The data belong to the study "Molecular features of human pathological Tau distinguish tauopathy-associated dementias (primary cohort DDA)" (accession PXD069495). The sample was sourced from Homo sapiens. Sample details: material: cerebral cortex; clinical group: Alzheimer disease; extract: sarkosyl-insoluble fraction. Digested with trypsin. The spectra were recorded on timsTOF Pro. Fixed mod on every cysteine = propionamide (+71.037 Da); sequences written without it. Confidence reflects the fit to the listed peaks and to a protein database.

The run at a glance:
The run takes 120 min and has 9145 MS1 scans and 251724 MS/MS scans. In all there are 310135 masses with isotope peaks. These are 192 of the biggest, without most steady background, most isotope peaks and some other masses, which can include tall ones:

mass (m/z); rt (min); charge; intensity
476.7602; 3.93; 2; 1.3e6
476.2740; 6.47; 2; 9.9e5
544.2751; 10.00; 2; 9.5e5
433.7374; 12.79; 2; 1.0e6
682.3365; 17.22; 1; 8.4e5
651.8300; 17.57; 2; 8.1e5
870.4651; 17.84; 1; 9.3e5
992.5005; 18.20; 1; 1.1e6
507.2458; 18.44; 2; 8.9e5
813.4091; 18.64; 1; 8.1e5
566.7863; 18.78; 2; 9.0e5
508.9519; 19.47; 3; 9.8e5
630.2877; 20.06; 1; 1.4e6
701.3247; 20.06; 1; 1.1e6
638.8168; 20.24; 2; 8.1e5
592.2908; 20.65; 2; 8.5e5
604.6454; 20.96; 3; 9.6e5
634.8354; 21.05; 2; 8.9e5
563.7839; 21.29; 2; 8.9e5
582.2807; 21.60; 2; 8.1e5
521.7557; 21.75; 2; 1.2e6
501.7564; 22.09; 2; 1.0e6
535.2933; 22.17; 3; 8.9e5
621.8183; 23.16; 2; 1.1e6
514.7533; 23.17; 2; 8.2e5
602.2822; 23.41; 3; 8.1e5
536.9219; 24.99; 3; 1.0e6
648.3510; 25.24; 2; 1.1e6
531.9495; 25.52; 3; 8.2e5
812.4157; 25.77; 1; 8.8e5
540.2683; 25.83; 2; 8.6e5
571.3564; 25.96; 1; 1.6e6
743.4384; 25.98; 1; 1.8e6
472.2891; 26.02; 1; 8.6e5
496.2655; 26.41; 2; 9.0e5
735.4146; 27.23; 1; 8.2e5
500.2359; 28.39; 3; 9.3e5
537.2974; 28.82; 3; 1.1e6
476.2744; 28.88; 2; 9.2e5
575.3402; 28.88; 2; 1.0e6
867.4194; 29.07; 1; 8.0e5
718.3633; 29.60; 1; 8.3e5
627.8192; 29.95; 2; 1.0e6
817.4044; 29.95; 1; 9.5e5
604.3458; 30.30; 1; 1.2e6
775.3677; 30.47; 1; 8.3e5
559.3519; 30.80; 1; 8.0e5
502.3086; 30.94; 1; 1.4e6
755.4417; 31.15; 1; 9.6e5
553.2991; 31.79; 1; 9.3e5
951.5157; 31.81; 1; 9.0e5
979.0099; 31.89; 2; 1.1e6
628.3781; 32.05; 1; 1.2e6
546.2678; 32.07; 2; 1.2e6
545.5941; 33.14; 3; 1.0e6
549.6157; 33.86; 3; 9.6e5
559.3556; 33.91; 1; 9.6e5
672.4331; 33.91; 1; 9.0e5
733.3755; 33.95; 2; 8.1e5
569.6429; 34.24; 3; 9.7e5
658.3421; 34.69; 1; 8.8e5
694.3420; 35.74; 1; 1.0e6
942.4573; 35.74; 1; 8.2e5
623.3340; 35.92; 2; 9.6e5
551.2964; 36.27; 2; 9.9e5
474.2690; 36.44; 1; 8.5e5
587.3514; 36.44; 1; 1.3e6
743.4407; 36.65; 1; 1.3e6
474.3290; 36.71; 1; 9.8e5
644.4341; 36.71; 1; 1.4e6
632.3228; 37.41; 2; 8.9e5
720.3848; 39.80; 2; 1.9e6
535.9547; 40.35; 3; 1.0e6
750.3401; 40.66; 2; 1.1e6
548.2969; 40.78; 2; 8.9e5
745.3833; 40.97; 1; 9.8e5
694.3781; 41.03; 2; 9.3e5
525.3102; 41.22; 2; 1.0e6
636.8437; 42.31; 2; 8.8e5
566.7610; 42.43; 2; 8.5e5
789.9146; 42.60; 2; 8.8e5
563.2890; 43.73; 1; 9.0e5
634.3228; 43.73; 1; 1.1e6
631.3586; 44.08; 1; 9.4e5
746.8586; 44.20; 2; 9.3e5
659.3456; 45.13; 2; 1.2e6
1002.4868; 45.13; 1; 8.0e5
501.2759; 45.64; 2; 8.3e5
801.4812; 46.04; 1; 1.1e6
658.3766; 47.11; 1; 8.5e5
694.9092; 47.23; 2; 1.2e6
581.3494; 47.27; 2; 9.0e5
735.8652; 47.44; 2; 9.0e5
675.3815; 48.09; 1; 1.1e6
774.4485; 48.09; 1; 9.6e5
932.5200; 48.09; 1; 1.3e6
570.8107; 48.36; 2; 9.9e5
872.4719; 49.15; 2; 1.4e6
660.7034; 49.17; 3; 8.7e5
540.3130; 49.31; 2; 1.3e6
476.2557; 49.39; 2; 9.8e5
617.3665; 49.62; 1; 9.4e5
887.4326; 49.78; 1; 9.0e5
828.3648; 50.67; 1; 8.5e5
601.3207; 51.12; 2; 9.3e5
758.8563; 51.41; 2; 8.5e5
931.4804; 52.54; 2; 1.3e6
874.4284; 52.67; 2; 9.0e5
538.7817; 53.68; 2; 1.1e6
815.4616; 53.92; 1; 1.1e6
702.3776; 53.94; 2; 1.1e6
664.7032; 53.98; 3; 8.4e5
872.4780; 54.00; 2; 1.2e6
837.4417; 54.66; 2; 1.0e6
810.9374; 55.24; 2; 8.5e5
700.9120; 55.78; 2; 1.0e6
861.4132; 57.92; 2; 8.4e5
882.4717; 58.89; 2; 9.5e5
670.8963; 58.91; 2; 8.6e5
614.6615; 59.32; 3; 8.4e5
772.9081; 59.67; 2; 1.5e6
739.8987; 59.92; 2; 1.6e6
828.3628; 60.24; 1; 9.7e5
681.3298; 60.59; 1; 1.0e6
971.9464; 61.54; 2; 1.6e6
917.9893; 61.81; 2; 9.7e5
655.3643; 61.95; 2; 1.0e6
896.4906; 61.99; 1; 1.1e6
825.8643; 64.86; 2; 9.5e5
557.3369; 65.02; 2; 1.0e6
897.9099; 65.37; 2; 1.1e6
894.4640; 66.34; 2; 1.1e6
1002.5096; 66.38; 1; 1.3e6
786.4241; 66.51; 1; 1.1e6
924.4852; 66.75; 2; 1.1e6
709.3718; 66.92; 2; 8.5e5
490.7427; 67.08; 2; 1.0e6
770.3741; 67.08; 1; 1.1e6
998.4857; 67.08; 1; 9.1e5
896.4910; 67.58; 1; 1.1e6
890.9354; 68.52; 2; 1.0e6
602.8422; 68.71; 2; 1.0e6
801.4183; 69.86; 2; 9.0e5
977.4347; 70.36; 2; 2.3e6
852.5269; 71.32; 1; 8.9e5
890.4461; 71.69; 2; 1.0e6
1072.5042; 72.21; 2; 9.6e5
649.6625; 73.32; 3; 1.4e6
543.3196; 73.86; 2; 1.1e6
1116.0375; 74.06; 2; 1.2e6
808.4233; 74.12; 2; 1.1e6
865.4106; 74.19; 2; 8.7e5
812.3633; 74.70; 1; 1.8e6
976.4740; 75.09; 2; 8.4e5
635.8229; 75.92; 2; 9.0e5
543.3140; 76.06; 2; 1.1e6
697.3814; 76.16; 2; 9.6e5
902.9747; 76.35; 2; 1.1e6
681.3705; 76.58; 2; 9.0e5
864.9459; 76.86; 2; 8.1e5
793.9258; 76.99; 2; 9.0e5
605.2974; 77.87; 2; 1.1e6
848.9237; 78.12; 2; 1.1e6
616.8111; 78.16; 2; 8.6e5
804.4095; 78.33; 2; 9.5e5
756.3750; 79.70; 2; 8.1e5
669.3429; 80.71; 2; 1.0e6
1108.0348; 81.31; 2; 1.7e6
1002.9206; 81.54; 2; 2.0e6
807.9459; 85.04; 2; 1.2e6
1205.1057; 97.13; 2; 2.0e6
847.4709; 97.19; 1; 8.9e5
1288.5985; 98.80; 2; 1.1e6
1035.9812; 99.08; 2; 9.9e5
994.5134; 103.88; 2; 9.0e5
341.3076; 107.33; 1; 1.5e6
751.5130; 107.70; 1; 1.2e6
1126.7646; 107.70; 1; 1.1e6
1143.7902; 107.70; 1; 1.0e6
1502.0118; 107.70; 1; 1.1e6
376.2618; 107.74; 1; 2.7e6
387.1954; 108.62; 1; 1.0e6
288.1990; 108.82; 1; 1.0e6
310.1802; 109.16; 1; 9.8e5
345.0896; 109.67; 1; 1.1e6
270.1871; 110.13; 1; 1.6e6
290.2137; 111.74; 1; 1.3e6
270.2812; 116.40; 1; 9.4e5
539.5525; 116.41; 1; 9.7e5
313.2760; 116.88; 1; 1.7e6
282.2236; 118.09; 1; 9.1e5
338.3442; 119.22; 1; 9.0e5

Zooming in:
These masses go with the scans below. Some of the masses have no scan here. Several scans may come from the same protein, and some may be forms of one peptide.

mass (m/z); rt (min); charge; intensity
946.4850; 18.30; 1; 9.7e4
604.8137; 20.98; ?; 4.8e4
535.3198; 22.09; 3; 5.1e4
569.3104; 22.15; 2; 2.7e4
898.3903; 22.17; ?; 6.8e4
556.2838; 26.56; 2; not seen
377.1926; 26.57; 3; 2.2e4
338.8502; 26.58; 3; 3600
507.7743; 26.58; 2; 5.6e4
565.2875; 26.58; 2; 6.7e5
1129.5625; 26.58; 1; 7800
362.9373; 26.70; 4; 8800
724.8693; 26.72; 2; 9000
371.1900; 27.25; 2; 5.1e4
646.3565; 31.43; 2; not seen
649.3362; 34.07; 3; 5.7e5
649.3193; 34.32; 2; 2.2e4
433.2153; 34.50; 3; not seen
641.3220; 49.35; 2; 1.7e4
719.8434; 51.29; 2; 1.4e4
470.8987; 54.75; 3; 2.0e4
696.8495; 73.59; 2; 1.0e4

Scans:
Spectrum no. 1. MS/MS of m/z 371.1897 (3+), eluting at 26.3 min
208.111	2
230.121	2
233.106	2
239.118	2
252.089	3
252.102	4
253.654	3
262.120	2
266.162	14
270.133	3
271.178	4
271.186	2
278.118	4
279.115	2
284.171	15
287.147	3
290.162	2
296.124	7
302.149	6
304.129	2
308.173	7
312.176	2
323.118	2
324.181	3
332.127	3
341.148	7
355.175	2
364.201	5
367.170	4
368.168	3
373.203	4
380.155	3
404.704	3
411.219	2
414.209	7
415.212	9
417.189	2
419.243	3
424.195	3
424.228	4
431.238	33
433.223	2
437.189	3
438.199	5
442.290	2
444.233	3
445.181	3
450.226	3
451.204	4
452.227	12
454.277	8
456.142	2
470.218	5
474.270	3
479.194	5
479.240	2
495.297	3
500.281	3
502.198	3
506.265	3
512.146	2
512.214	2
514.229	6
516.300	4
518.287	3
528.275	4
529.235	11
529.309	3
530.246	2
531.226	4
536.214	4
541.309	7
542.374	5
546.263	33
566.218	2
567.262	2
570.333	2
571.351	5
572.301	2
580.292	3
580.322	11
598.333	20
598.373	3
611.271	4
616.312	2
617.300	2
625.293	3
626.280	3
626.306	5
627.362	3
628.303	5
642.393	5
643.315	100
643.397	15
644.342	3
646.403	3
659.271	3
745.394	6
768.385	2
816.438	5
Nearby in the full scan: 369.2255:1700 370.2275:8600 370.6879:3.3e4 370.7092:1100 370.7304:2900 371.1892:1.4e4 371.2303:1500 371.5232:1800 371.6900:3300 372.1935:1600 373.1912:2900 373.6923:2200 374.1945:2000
Sequences that fit:
1. DPT[Dehydrated]AFGSGIHK, probability 0.55
2. D[Dehydrated]PTAFGSGIHK, probability 0.35
The doubt is over which residue is modified.
From: Hyaluronan and proteoglycan link protein 1 (HAPLN1, P10915)
Ion assignments under the best match: 266.162: y2-H2O, 284.171: y2, 296.124: b3, 364.201: y7-H2O²⁺, 373.203: y7²⁺, 454.277: y4, 514.229: b5, 541.309: y5, 580.322: y6-H2O, 598.333: y6, 745.394: y7, 816.438: y8

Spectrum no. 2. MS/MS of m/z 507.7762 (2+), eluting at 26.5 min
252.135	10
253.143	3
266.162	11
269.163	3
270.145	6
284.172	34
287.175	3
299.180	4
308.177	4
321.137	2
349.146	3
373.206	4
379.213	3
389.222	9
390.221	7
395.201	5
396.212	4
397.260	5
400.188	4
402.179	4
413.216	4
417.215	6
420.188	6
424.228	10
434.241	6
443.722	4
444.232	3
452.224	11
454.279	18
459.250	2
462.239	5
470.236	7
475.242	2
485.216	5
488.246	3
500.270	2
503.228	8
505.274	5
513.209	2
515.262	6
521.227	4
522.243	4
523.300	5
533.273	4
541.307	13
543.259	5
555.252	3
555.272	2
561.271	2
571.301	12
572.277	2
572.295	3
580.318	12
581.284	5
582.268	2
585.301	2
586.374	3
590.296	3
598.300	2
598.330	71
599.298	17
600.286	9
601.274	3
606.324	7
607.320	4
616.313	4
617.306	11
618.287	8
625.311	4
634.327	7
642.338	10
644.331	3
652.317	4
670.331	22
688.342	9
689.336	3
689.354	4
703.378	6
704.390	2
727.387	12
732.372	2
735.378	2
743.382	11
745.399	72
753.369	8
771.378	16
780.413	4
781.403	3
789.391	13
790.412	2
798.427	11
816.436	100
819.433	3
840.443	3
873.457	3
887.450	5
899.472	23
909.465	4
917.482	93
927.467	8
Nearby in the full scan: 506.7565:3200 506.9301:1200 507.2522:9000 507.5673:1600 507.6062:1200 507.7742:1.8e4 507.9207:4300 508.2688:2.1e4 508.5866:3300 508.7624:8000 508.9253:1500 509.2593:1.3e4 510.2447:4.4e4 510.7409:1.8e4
Sequences that fit:
1. PTAFGSGIHK, probability 0.99
From: Hyaluronan and proteoglycan link protein 1 (HAPLN1, P10915)
Ion assignments: 252.135: b3-H2O, 266.162: y2-H2O, 270.145: b3, 284.172: y2, 373.206: y7²⁺, 395.201: internal-SGIH, 397.260: y3, 417.215: b4, 454.279: y4, 459.250: y9²⁺, 523.300: y5-H2O, 533.273: a6, 541.307: y5, 543.259: b6-H2O, 561.271: b6, 580.318: y6-H2O, 590.296: a7, 598.330: y6, 600.286: b7-H2O, 618.287: b7, 727.387: y7-H2O, 745.399: y7, 798.427: y8-H2O, 816.436: y8, 899.472: y9-H2O, 917.482: y9

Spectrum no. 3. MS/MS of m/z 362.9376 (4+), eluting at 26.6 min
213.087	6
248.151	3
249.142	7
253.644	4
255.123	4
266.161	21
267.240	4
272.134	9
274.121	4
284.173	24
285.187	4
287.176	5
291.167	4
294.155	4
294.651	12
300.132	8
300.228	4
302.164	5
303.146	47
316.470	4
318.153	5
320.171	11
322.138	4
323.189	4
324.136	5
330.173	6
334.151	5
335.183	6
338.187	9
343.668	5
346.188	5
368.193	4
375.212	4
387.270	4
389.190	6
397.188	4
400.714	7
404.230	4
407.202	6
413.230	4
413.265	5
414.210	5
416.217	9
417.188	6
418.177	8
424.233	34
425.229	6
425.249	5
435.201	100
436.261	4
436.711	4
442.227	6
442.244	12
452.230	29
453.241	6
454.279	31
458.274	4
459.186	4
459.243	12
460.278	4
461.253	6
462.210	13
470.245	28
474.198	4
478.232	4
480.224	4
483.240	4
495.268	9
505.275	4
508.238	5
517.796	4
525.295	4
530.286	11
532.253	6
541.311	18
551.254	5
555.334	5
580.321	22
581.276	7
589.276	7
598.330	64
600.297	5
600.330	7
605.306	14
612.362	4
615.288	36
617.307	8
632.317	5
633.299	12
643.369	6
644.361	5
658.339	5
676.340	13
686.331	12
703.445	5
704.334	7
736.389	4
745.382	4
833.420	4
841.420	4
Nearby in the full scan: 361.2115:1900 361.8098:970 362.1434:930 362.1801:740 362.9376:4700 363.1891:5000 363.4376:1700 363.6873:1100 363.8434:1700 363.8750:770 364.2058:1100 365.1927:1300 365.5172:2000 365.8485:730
Relative to scan 2, the neutral mass is about 434.18 Da heavier. Shared peaks include scan 2's y2, y4, y5, y6 and y9²⁺. Moved by the same mass: that scan's b3 to 704.334 (b6 here).
Sequences that fit:
1. YRDPTAFGSGIHK, probability 0.99
From: Hyaluronan and proteoglycan link protein 1 (HAPLN1, P10915)
Ion assignments: 213.087: internal-DP, 249.142: y7³⁺, 266.161: y2-H2O, 272.134: internal-RD, 284.173: y2, 302.164: b2-H2O, 303.146: b2-NH3, 320.171: b2, 343.668: b6-H2O²⁺, 407.202: a3, 417.188: b3-H2O, 418.177: b3-NH3, 435.201: b3, 454.279: y4, 459.243: y9²⁺, 532.253: b4, 541.311: y5, 580.321: y6-H2O, 598.330: y6, 605.306: a5, 615.288: b5-H2O, 633.299: b5, 676.340: a6, 686.331: b6-H2O, 704.334: b6

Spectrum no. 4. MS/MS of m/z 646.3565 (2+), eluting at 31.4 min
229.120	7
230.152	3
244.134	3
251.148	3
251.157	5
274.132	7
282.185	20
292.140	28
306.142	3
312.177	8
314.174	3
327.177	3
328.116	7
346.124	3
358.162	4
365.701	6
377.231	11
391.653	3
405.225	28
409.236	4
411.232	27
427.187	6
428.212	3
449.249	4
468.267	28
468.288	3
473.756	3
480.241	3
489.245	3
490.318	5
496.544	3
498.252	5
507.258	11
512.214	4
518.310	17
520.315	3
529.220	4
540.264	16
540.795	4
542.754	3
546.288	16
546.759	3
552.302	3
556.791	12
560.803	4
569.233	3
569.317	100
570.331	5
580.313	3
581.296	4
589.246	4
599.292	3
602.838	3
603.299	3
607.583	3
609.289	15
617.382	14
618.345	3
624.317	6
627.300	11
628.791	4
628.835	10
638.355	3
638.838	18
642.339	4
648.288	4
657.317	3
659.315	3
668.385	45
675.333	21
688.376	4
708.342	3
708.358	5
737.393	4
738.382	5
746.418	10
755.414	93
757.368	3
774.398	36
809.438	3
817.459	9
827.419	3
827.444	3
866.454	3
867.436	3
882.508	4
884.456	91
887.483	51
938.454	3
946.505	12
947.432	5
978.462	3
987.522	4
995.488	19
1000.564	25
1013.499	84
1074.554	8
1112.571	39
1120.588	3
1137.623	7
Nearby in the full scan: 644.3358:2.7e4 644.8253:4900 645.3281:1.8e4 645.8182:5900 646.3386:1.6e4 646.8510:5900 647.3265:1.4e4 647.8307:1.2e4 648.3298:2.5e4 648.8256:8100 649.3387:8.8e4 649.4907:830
Sequences that fit:
1. GPHLLVEAEQAK, probability 0.99
From: Hyaluronan and proteoglycan link protein 1 (HAPLN1, P10915)
Ion assignments: 274.132: b3-H2O, 292.140: b3, 377.231: a4, 405.225: b4, 409.236: b8²⁺, 473.756: b9²⁺, 518.310: b5, 546.288: y5, 560.803: y10-NH3²⁺, 569.317: y10²⁺, 617.382: b6, 657.317: y6-H2O, 675.333: y6, 746.418: b7, 757.368: y7-NH3, 774.398: y7, 817.459: b8, 887.483: y8, 946.505: b9, 1000.564: y9, 1074.554: b10, 1120.588: y10-NH3, 1137.623: y10

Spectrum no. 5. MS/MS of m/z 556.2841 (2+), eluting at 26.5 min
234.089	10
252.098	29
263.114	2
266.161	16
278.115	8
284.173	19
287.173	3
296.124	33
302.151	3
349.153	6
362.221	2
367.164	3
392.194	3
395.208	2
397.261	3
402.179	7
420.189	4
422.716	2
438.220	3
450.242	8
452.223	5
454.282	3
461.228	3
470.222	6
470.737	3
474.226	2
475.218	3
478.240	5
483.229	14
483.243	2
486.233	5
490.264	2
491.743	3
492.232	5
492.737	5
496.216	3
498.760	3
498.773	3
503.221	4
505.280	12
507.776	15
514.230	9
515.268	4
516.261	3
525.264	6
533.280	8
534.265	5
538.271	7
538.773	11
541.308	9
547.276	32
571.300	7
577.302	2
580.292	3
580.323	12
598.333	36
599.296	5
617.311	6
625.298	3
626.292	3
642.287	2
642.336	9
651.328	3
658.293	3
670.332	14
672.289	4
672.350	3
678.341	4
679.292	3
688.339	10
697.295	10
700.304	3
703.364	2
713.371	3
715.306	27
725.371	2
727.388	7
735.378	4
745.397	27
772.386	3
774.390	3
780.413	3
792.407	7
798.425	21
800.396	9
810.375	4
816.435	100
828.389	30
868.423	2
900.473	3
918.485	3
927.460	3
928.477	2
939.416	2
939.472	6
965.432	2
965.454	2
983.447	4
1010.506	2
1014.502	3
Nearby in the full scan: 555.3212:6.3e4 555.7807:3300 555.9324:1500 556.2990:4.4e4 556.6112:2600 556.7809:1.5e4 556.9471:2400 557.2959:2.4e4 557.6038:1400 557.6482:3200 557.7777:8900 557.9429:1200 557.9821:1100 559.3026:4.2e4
Relative to scan 2, this peptide measures about 97.02 Da heavier. Recurring here: that scan's y2, y3, y4, y5, y6, y7 and y8. Shifted by that mass: that scan's b3 to 367.164 (b4 here), b4 to 514.230 (b5 here), b6 to 658.293 (b7 here), b7 to 715.306 (b8 here).
Sequences that fit:
1. DPT[Dehydrated]AFGSGIHK, probability 0.70
2. D[Dehydrated]PTAFGSGIHK, probability 0.20
The doubt is over which residue is modified.
From: Hyaluronan and proteoglycan link protein 1 (HAPLN1, P10915)
Ion assignments under the best match: 266.161: y2-H2O, 278.115: b3-H2O, 284.173: y2, 296.124: b3, 302.151: internal-T[Dehydrated]AF, 349.153: b4-H2O, 367.164: b4, 395.208: internal-SGIH, 397.261: y3, 450.242: y9²⁺, 454.282: y4, 474.226: b10-H2O²⁺, 483.229: b10²⁺, 496.216: b5-H2O, 498.773: y10²⁺, 514.230: b5, 541.308: y5, 547.276: precursor-H2O²⁺, 580.323: y6-H2O, 598.333: y6, 658.293: b7, 697.295: b8-H2O, 715.306: b8, 727.388: y7-H2O, 745.397: y7, 798.425: y8-H2O, 800.396: a9, 810.375: b9-H2O, 816.435: y8, 828.389: b9, 965.454: b10

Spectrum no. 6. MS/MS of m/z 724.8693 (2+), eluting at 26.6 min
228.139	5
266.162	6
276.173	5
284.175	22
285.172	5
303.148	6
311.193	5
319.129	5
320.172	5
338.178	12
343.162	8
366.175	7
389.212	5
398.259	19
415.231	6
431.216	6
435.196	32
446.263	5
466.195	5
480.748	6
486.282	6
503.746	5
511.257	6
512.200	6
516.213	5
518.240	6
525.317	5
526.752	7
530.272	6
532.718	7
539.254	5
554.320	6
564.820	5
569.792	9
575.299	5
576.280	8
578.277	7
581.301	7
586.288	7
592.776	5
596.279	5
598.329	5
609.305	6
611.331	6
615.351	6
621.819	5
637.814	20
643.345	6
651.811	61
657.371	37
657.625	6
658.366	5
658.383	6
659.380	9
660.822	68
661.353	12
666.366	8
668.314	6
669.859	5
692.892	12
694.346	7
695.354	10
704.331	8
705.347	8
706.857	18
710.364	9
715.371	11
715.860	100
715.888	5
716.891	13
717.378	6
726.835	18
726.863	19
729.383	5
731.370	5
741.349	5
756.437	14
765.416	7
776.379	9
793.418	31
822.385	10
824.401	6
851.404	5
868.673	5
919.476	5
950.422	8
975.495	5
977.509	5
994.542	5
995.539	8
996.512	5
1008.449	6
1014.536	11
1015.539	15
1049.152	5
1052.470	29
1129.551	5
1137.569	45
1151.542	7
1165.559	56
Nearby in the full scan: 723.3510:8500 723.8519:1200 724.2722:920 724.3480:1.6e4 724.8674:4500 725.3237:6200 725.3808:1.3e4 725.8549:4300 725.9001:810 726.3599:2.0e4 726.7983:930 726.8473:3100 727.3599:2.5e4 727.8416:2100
The same neutral mass as scan 3, at another charge and at about the same time. The peaks in common include that scan's b2, b3, b6, y2 and y6.
Sequences that fit:
1. YRDPTAFGSGIHK, probability 0.99
From: Hyaluronan and proteoglycan link protein 1 (HAPLN1, P10915)
Ion assignments: 266.162: y2-H2O, 284.175: y2, 303.148: b2-NH3, 320.172: b2, 435.196: b3, 518.240: b10-NH3²⁺, 526.752: b10²⁺, 581.301: y6-NH3, 598.329: y6, 643.345: y12²⁺, 651.811: b12²⁺, 704.331: b6, 715.860: precursor-H2O²⁺, 851.404: b7, 996.512: y10-H2O, 1014.536: y10, 1052.470: b10, 1129.551: y11, 1137.569: a11, 1165.559: b11

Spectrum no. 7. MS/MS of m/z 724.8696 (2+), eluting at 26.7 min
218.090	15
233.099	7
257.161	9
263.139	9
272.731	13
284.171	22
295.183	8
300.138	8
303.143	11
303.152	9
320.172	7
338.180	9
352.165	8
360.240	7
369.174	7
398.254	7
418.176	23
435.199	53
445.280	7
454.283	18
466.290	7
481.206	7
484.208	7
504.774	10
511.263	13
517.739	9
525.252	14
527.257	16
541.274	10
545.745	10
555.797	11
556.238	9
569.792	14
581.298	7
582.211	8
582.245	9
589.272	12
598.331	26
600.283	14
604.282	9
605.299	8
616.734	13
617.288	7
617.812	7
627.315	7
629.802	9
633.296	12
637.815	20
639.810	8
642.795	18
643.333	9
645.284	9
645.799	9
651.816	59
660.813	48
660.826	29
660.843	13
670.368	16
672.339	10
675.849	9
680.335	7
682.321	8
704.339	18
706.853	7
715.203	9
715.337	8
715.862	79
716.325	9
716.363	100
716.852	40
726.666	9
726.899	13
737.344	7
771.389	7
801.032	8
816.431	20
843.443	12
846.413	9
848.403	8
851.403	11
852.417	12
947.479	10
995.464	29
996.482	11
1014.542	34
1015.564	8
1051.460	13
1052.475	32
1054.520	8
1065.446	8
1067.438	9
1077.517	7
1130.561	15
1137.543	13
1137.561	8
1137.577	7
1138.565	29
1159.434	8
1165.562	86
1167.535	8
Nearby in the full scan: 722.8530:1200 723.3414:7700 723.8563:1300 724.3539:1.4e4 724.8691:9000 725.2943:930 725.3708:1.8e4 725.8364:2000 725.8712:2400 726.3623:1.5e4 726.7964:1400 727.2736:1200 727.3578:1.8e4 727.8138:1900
The same precursor as scan 6 and at about the same time. Recurring here: scan 6's b7, b10, b11, b12²⁺, y2, y6, y10 and y12²⁺.
Sequences that fit:
1. YRDPTAFGSGIHK, probability 0.99
From: Hyaluronan and proteoglycan link protein 1 (HAPLN1, P10915)
Ion assignments: 284.171: y2, 303.143: b2-NH3, 320.172: b2, 418.176: b3-NH3, 435.199: b3, 454.283: y4, 517.739: b10-H2O²⁺, 581.298: y6-NH3, 598.331: y6, 633.296: b5, 643.333: y12²⁺, 651.816: b12²⁺, 704.339: b6, 715.862: precursor-H2O²⁺, 716.363: precursor-NH3²⁺, 816.431: y8, 851.403: b7, 995.464: b9, 1014.542: y10, 1052.475: b10, 1137.577: a11, 1165.562: b11

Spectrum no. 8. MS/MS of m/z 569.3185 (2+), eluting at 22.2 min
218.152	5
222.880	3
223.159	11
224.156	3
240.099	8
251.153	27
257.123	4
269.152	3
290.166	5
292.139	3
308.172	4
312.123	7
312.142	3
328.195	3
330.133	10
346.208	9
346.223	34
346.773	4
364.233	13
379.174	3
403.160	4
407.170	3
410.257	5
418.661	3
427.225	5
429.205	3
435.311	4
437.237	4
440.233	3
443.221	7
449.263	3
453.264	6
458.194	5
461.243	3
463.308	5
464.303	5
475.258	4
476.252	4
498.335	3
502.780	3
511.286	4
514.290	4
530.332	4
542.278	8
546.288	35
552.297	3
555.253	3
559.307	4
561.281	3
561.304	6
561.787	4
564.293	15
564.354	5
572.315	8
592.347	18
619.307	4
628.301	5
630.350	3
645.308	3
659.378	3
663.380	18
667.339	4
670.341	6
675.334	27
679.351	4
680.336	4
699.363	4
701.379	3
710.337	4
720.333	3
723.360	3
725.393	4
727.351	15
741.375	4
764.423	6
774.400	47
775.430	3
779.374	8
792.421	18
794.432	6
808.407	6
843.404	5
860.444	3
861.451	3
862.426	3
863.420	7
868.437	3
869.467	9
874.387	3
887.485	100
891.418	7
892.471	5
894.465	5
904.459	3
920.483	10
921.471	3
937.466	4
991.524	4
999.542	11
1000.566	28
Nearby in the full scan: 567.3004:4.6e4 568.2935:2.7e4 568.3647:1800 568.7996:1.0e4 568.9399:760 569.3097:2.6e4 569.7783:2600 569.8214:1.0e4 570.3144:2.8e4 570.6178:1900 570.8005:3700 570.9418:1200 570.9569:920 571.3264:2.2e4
Against scan 4, this peptide measures about 154.08 Da lighter. Recurring here: that scan's y5, y6, y7, y8 and y9. Shifted by that mass: that scan's b4 to 251.153 (b2 here), b5 to 364.233 (b3 here), b6 to 463.308 (b4 here), b7 to 592.347 (b5 here), b8 to 663.380 (b6 here).
Sequences that fit:
1. HLLVEAEQAK, probability 0.99
From: Hyaluronan and proteoglycan link protein 1 (HAPLN1, P10915)
Ion assignments: 218.152: y2, 223.159: a2, 251.153: b2, 346.208: y3, 346.223: b3-H2O, 364.233: b3, 435.311: a4, 463.308: b4, 475.258: y4, 546.288: y5, 564.354: a5, 592.347: b5, 663.380: b6, 675.334: y6, 774.400: y7, 792.421: b7, 869.467: y8-H2O, 887.485: y8, 920.483: b8, 991.524: b9, 1000.566: y9

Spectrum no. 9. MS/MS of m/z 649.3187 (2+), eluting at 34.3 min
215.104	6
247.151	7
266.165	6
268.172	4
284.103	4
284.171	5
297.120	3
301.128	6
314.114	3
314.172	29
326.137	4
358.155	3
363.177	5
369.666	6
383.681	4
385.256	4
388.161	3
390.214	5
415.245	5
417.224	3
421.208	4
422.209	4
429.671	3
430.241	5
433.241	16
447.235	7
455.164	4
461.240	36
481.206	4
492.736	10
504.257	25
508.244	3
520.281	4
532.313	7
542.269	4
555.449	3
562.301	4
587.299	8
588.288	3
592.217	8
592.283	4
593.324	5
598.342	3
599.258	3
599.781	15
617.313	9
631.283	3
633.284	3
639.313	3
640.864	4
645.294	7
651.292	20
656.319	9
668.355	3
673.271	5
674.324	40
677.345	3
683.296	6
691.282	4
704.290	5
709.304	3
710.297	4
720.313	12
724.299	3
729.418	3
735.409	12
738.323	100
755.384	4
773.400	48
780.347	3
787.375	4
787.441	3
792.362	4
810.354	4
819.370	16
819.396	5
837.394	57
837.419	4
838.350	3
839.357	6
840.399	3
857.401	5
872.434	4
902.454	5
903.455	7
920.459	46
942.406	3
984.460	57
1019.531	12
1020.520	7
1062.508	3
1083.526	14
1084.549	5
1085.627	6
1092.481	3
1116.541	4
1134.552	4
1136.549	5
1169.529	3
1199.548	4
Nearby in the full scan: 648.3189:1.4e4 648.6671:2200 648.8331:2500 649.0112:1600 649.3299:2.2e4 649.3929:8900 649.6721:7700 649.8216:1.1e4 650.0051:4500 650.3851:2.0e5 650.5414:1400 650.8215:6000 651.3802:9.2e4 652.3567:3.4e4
Sequences that fit:
1. VDVFVSM[Oxidation]GYHK, probability 0.99
From: Hyaluronan and proteoglycan link protein 1 (HAPLN1, P10915)
Ion assignments: 215.104: b2, 284.171: y2, 301.128: internal-YH, 314.172: b3, 369.666: y6²⁺, 433.241: a4, 447.235: y3, 461.240: b4, 492.736: y8²⁺, 504.257: y4, 542.269: y9²⁺, 587.299: y5-CH4SO, 599.781: y10²⁺, 617.313: precursor-CH4SO²⁺, 651.292: y5, 674.324: y6-CH4SO, 720.313: y6-H2O, 738.323: y6, 773.400: y7-CH4SO, 837.394: y7, 920.459: y8-CH4SO, 984.460: y8, 1019.531: y9-CH4SO, 1083.526: y9, 1134.552: y10-CH4SO

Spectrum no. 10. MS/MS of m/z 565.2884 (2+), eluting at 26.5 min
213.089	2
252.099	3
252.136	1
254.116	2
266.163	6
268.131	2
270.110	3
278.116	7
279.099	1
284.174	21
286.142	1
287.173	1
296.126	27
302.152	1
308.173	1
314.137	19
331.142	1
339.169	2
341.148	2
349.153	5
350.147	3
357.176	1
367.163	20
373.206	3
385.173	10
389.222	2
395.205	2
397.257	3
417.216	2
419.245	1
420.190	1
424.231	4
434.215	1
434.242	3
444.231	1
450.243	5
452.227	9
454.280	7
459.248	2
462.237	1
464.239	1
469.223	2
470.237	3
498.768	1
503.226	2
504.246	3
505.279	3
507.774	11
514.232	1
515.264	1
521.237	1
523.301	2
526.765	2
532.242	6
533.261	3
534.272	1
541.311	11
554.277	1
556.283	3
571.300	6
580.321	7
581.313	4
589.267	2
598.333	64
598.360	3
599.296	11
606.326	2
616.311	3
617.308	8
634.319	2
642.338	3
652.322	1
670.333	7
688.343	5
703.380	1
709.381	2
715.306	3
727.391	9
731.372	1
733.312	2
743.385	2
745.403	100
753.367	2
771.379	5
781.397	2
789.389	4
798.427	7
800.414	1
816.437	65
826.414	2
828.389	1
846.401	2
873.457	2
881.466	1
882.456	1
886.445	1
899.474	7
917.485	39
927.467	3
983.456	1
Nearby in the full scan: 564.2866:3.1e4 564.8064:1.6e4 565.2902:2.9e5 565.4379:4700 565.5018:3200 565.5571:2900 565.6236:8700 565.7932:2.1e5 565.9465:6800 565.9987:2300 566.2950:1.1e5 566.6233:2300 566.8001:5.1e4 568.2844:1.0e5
Compared with scan 2, the neutral mass is about 115.02 Da heavier. The two peak together, so the shorter may have broken off the longer in the ion source. The peaks in common include that scan's y4, y5, y6, y7, y7²⁺, y8, y9 and y9²⁺. Shifted by that mass: scan 2's b3 to 385.173 (b4 here), b4 to 532.242 (b5 here), b7 to 733.312 (b8 here).
Sequences that fit:
1. DPTAFGSGIHK, probability 0.99
From: Hyaluronan and proteoglycan link protein 1 (HAPLN1, P10915)
Ion assignments: 213.089: b2, 266.163: y2-H2O, 284.174: y2, 286.142: a3, 296.126: b3-H2O, 308.173: internal-GIH, 314.137: b3, 349.153: internal-FGSG, 357.176: a4, 367.163: b4-H2O, 373.206: y7²⁺, 385.173: b4, 395.205: internal-SGIH, 397.257: y3, 417.216: internal-PTAF, 450.243: y9-H2O²⁺, 454.280: y4, 459.248: y9²⁺, 498.768: y10-H2O²⁺, 504.246: a5, 507.774: y10²⁺, 514.232: b5-H2O, 523.301: y5-H2O, 532.242: b5, 541.311: y5, 556.283: precursor-H2O²⁺, 580.321: y6-H2O, 581.313: y6-NH3, 589.267: b6, 598.333: y6, 715.306: b8-H2O, 727.391: y7-H2O, 733.312: b8, 745.403: y7, 798.427: y8-H2O, 816.437: y8, 828.389: b9-H2O, 846.401: b9, 899.474: y9-H2O, 917.485: y9, 983.456: b10

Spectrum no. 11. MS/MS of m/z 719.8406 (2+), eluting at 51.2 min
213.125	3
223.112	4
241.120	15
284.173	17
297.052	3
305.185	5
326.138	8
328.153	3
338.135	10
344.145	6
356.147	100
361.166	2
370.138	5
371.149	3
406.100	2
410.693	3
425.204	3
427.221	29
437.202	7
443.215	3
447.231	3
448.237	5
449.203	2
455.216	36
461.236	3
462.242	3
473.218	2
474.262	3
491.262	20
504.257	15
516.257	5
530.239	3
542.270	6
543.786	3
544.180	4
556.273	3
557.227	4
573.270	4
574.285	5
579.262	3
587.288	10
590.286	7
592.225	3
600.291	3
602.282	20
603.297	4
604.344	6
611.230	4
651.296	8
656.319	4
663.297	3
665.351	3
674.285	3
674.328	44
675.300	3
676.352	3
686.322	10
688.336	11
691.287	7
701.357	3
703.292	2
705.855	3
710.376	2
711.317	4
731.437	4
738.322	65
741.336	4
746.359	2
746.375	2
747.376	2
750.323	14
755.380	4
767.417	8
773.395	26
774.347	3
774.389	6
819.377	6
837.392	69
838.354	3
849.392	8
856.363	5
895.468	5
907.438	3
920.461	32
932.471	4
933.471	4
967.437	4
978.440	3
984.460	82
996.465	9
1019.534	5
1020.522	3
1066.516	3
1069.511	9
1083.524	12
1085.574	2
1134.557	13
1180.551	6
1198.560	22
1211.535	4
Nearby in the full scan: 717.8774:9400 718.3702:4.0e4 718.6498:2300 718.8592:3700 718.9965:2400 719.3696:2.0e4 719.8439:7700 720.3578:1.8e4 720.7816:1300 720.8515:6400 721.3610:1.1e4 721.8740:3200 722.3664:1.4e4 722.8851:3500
Sequences that fit: unidentified

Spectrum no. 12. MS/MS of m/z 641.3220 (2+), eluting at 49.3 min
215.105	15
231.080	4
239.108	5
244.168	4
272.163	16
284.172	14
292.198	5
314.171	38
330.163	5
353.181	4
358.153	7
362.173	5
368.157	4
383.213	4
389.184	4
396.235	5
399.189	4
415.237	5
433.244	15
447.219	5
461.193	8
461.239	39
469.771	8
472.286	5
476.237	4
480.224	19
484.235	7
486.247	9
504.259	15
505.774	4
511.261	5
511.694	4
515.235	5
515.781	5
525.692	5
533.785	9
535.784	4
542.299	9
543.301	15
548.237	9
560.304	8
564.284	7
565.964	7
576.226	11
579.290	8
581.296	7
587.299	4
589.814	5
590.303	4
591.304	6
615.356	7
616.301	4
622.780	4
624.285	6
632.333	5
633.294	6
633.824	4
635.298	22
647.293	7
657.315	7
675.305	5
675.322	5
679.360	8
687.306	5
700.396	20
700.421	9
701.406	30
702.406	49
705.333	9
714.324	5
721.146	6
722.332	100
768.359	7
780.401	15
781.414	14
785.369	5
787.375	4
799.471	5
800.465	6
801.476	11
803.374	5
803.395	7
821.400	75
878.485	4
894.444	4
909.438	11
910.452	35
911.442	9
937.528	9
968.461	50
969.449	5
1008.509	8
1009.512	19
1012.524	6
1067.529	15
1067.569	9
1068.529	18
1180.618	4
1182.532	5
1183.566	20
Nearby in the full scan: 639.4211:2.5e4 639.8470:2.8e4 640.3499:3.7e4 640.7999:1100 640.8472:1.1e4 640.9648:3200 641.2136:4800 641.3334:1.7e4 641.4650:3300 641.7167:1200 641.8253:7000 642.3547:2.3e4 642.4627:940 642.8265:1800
Compared with scan 9, this peptide measures about 15.99 Da lighter. The peaks in common include scan 9's b2, b3, b4, y2 and y4. Shifted by that mass: scan 9's y5 to 635.298, y6 to 722.332, y7 to 821.400, y8 to 968.461, y9 to 1067.529.
Sequences that fit:
1. VDVFVSMGYHK, probability 0.99
From: Hyaluronan and proteoglycan link protein 1 (HAPLN1, P10915)
Ion assignments: 215.105: b2, 284.172: y2, 314.171: b3, 358.153: internal-GYH, 362.173: internal-DVF, 433.244: a4, 461.239: b4, 486.247: y4-H2O, 504.259: y4, 542.299: b5-H2O, 560.304: b5, 635.298: y5, 722.332: y6, 803.395: y7-H2O, 821.400: y7, 968.461: y8, 1067.529: y9, 1068.529: y9 isotope

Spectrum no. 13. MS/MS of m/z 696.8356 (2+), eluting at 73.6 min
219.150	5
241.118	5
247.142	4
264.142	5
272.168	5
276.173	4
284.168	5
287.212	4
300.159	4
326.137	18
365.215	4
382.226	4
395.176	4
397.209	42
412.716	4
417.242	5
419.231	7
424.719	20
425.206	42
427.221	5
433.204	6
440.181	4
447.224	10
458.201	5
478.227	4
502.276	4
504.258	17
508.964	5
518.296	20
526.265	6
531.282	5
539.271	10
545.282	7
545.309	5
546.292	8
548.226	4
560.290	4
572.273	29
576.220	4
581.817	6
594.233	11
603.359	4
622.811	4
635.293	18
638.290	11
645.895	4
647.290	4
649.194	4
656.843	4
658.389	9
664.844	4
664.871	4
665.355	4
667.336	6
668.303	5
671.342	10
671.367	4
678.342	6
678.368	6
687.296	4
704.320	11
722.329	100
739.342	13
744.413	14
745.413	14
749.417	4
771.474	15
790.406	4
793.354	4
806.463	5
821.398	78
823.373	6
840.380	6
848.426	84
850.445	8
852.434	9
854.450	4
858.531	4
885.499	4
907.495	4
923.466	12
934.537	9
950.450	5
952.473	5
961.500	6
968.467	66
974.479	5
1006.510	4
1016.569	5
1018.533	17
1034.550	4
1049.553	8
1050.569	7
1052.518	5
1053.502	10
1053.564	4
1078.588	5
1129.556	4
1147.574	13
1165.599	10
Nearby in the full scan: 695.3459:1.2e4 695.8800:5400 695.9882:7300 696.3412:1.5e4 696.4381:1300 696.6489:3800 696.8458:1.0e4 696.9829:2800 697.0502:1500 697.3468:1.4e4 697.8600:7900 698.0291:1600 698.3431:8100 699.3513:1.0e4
Compared with scan 12, the neutral mass is about 111.03 Da heavier. The peaks in common include that scan's y2, y4, y5, y6, y7 and y8. Shifted by that mass: scan 12's b2 to 326.137 (b3 here), b3 to 425.206 (b4 here), b4 to 572.273 (b5 here), b5 to 671.342 (b6 here).
Sequences that fit:
1. [Glu->pyro-Glu]-EVDVFVSMGYHK, probability 0.75
2. something else, probability 0.25
From: Hyaluronan and proteoglycan link protein 1 (HAPLN1, P10915), if the peptide is right
Ion assignments: 284.168: y2, 326.137: b3, 397.209: a4, 425.206: b4, 504.258: y4, 572.273: b5, 635.293: y5, 671.342: b6, 704.320: y6-H2O, 722.329: y6, 821.398: y7, 950.450: y8-H2O, 968.467: y8

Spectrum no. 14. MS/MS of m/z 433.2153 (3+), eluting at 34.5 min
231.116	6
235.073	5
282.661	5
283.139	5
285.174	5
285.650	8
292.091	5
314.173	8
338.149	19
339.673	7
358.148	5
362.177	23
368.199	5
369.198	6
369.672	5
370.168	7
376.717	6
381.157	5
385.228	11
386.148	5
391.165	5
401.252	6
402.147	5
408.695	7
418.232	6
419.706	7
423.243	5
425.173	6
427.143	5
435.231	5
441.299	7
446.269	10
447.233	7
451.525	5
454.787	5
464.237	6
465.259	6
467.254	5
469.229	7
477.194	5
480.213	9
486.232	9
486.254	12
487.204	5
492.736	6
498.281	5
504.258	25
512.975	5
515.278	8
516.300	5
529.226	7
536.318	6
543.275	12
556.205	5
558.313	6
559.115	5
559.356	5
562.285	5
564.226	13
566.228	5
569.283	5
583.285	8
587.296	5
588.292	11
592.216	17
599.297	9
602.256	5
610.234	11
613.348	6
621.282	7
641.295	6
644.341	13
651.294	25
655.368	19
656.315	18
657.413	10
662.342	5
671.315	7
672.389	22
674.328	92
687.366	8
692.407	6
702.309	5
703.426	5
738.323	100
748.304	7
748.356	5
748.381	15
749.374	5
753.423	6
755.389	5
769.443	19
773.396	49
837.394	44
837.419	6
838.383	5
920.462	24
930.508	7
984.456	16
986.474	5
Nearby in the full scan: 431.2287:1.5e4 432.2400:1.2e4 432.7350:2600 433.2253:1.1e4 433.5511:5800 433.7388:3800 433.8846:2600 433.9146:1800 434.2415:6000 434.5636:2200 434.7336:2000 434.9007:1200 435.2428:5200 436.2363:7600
The same neutral mass as scan 9, in a different charge state and at about the same time. Shared peaks include that scan's y3, y4, y5, y6, y6²⁺, y7, y8 and y8²⁺.
Sequences that fit:
1. VDVFVSM[Oxidation]GYHK, probability 0.99
From: Hyaluronan and proteoglycan link protein 1 (HAPLN1, P10915)
Ion assignments: 314.173: b3, 369.672: y6²⁺, 391.165: internal-VSM[Oxidation]G, 447.233: y3, 492.736: y8²⁺, 504.258: y4, 587.296: y5-CH4SO, 651.294: y5, 674.328: y6-CH4SO, 738.323: y6, 773.396: y7-CH4SO, 837.394: y7, 920.462: y8-CH4SO, 984.456: y8

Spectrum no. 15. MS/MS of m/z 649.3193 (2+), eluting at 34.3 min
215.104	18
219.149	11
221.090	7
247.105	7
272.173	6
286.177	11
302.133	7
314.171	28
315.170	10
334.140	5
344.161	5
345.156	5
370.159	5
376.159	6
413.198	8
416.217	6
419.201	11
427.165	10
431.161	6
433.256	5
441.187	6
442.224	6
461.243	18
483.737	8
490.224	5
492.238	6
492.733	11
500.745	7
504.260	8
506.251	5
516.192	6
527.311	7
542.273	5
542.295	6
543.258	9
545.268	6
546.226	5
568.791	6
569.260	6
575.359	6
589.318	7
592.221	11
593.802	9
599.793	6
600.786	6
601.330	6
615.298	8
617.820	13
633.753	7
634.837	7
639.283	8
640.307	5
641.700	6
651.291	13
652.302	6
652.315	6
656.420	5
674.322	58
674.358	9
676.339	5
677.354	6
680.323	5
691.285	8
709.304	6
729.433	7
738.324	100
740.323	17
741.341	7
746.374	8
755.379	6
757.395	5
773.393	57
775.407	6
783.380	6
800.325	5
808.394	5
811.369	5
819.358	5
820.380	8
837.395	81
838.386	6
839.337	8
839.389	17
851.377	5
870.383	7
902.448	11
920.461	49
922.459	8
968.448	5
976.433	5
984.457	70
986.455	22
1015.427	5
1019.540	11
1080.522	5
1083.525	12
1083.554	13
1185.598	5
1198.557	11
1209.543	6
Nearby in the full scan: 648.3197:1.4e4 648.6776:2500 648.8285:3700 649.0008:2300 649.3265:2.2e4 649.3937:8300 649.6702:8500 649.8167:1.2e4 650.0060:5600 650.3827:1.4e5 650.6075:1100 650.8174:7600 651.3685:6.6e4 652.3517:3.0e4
Same neutral mass as scan 14, in a different charge state and at about the same time. The peaks in common include that scan's b3, y4, y5, y6, y7, y8 and y8²⁺.
Sequences that fit:
1. VDVFVSM[Oxidation]GYHK, probability 0.98
From: Hyaluronan and proteoglycan link protein 1 (HAPLN1, P10915)
Ion assignments: 215.104: b2, 286.177: a3, 314.171: b3, 419.201: y7²⁺, 461.243: b4, 483.737: y8-H2O²⁺, 492.733: y8²⁺, 504.260: y4, 542.273: y9²⁺, 542.295: b5-H2O, 599.793: y10²⁺, 640.307: precursor-H2O²⁺, 651.291: y5, 738.324: y6, 773.393: y7-CH4SO, 820.380: y7-NH3, 837.395: y7, 920.461: y8-CH4SO, 984.457: y8, 1083.525: y9, 1198.557: y10

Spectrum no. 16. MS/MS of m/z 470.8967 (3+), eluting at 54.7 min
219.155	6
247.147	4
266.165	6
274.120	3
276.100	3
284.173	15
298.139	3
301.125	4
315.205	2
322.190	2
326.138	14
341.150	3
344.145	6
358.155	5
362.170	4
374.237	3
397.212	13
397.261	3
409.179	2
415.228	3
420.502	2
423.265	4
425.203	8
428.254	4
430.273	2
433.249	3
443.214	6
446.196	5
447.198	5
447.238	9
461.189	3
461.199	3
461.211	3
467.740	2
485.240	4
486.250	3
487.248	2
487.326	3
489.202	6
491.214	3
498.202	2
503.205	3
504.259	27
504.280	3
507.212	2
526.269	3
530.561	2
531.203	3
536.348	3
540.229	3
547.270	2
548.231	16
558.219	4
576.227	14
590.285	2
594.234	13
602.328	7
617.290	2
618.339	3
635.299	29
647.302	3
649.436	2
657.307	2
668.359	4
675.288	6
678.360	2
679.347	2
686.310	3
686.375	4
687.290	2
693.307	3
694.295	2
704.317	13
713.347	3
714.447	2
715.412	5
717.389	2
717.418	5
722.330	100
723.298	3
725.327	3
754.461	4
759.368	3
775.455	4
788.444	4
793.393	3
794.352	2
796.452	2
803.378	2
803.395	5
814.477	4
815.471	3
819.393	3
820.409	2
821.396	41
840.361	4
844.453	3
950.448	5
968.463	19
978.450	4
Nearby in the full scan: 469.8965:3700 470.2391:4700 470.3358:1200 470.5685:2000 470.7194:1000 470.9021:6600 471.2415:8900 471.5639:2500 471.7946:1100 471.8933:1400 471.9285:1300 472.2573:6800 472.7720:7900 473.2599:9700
Relative to scan 12, this peptide measures about 129.04 Da heavier. Shared peaks include scan 12's y2, y4, y5, y6, y7 and y8. Moved by the same mass: scan 12's b2 to 344.145 (b3 here), b3 to 443.214 (b4 here), b4 to 590.285 (b5 here).
Sequences that fit:
1. EVDVFVSMGYHK, probability 0.99
From: Hyaluronan and proteoglycan link protein 1 (HAPLN1, P10915)
Ion assignments: 247.147: internal-VF, 276.100: internal-SMG, 284.173: y2, 326.138: b3-H2O, 344.145: b3, 362.170: internal-DVF, 425.203: b4-H2O, 433.249: internal-VFVS, 443.214: b4, 447.238: y3, 486.250: y4-H2O, 504.259: y4, 590.285: b5, 635.299: y5, 704.317: y6-H2O, 722.330: y6, 803.378: y7-H2O, 821.396: y7, 950.448: y8-H2O, 968.463: y8

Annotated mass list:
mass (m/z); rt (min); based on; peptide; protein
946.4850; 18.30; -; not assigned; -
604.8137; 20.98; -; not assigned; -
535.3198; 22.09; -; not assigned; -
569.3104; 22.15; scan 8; HLLVEAEQAK; HAPLN1
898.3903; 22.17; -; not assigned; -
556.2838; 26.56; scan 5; DPT[Dehydrated]AFGSGIHK (site uncertain); HAPLN1
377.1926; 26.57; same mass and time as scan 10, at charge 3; DPTAFGSGIHK; HAPLN1
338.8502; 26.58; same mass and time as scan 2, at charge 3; PTAFGSGIHK; HAPLN1
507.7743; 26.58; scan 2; PTAFGSGIHK; HAPLN1
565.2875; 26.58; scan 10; DPTAFGSGIHK; HAPLN1
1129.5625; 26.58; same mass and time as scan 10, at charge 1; DPTAFGSGIHK; HAPLN1
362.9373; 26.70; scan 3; YRDPTAFGSGIHK; HAPLN1
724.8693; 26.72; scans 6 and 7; YRDPTAFGSGIHK; HAPLN1
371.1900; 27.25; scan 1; DPT[Dehydrated]AFGSGIHK (site uncertain); HAPLN1
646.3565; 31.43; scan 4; GPHLLVEAEQAK; HAPLN1
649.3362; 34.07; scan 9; VDVFVSM[Oxidation]GYHK; HAPLN1
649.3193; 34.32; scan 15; VDVFVSM[Oxidation]GYHK; HAPLN1
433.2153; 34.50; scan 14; VDVFVSM[Oxidation]GYHK; HAPLN1
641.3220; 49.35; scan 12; VDVFVSMGYHK; HAPLN1
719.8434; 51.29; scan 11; not assigned; -
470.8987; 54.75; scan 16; EVDVFVSMGYHK; HAPLN1
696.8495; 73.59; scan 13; [Glu->pyro-Glu]-EVDVFVSMGYHK (uncertain); HAPLN1, if the peptide is right

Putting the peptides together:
- Scans 1, 2, 3, 4, 5, 6, 7, 8, 9, 10, 12, 14, 15 and 16: 7 peptides of Hyaluronan and proteoglycan link protein 1 (HAPLN1, P10915). These scans cover residues 37-48, 64-76 and 91-102 of its 354 residues. Scan 13 may belong here too.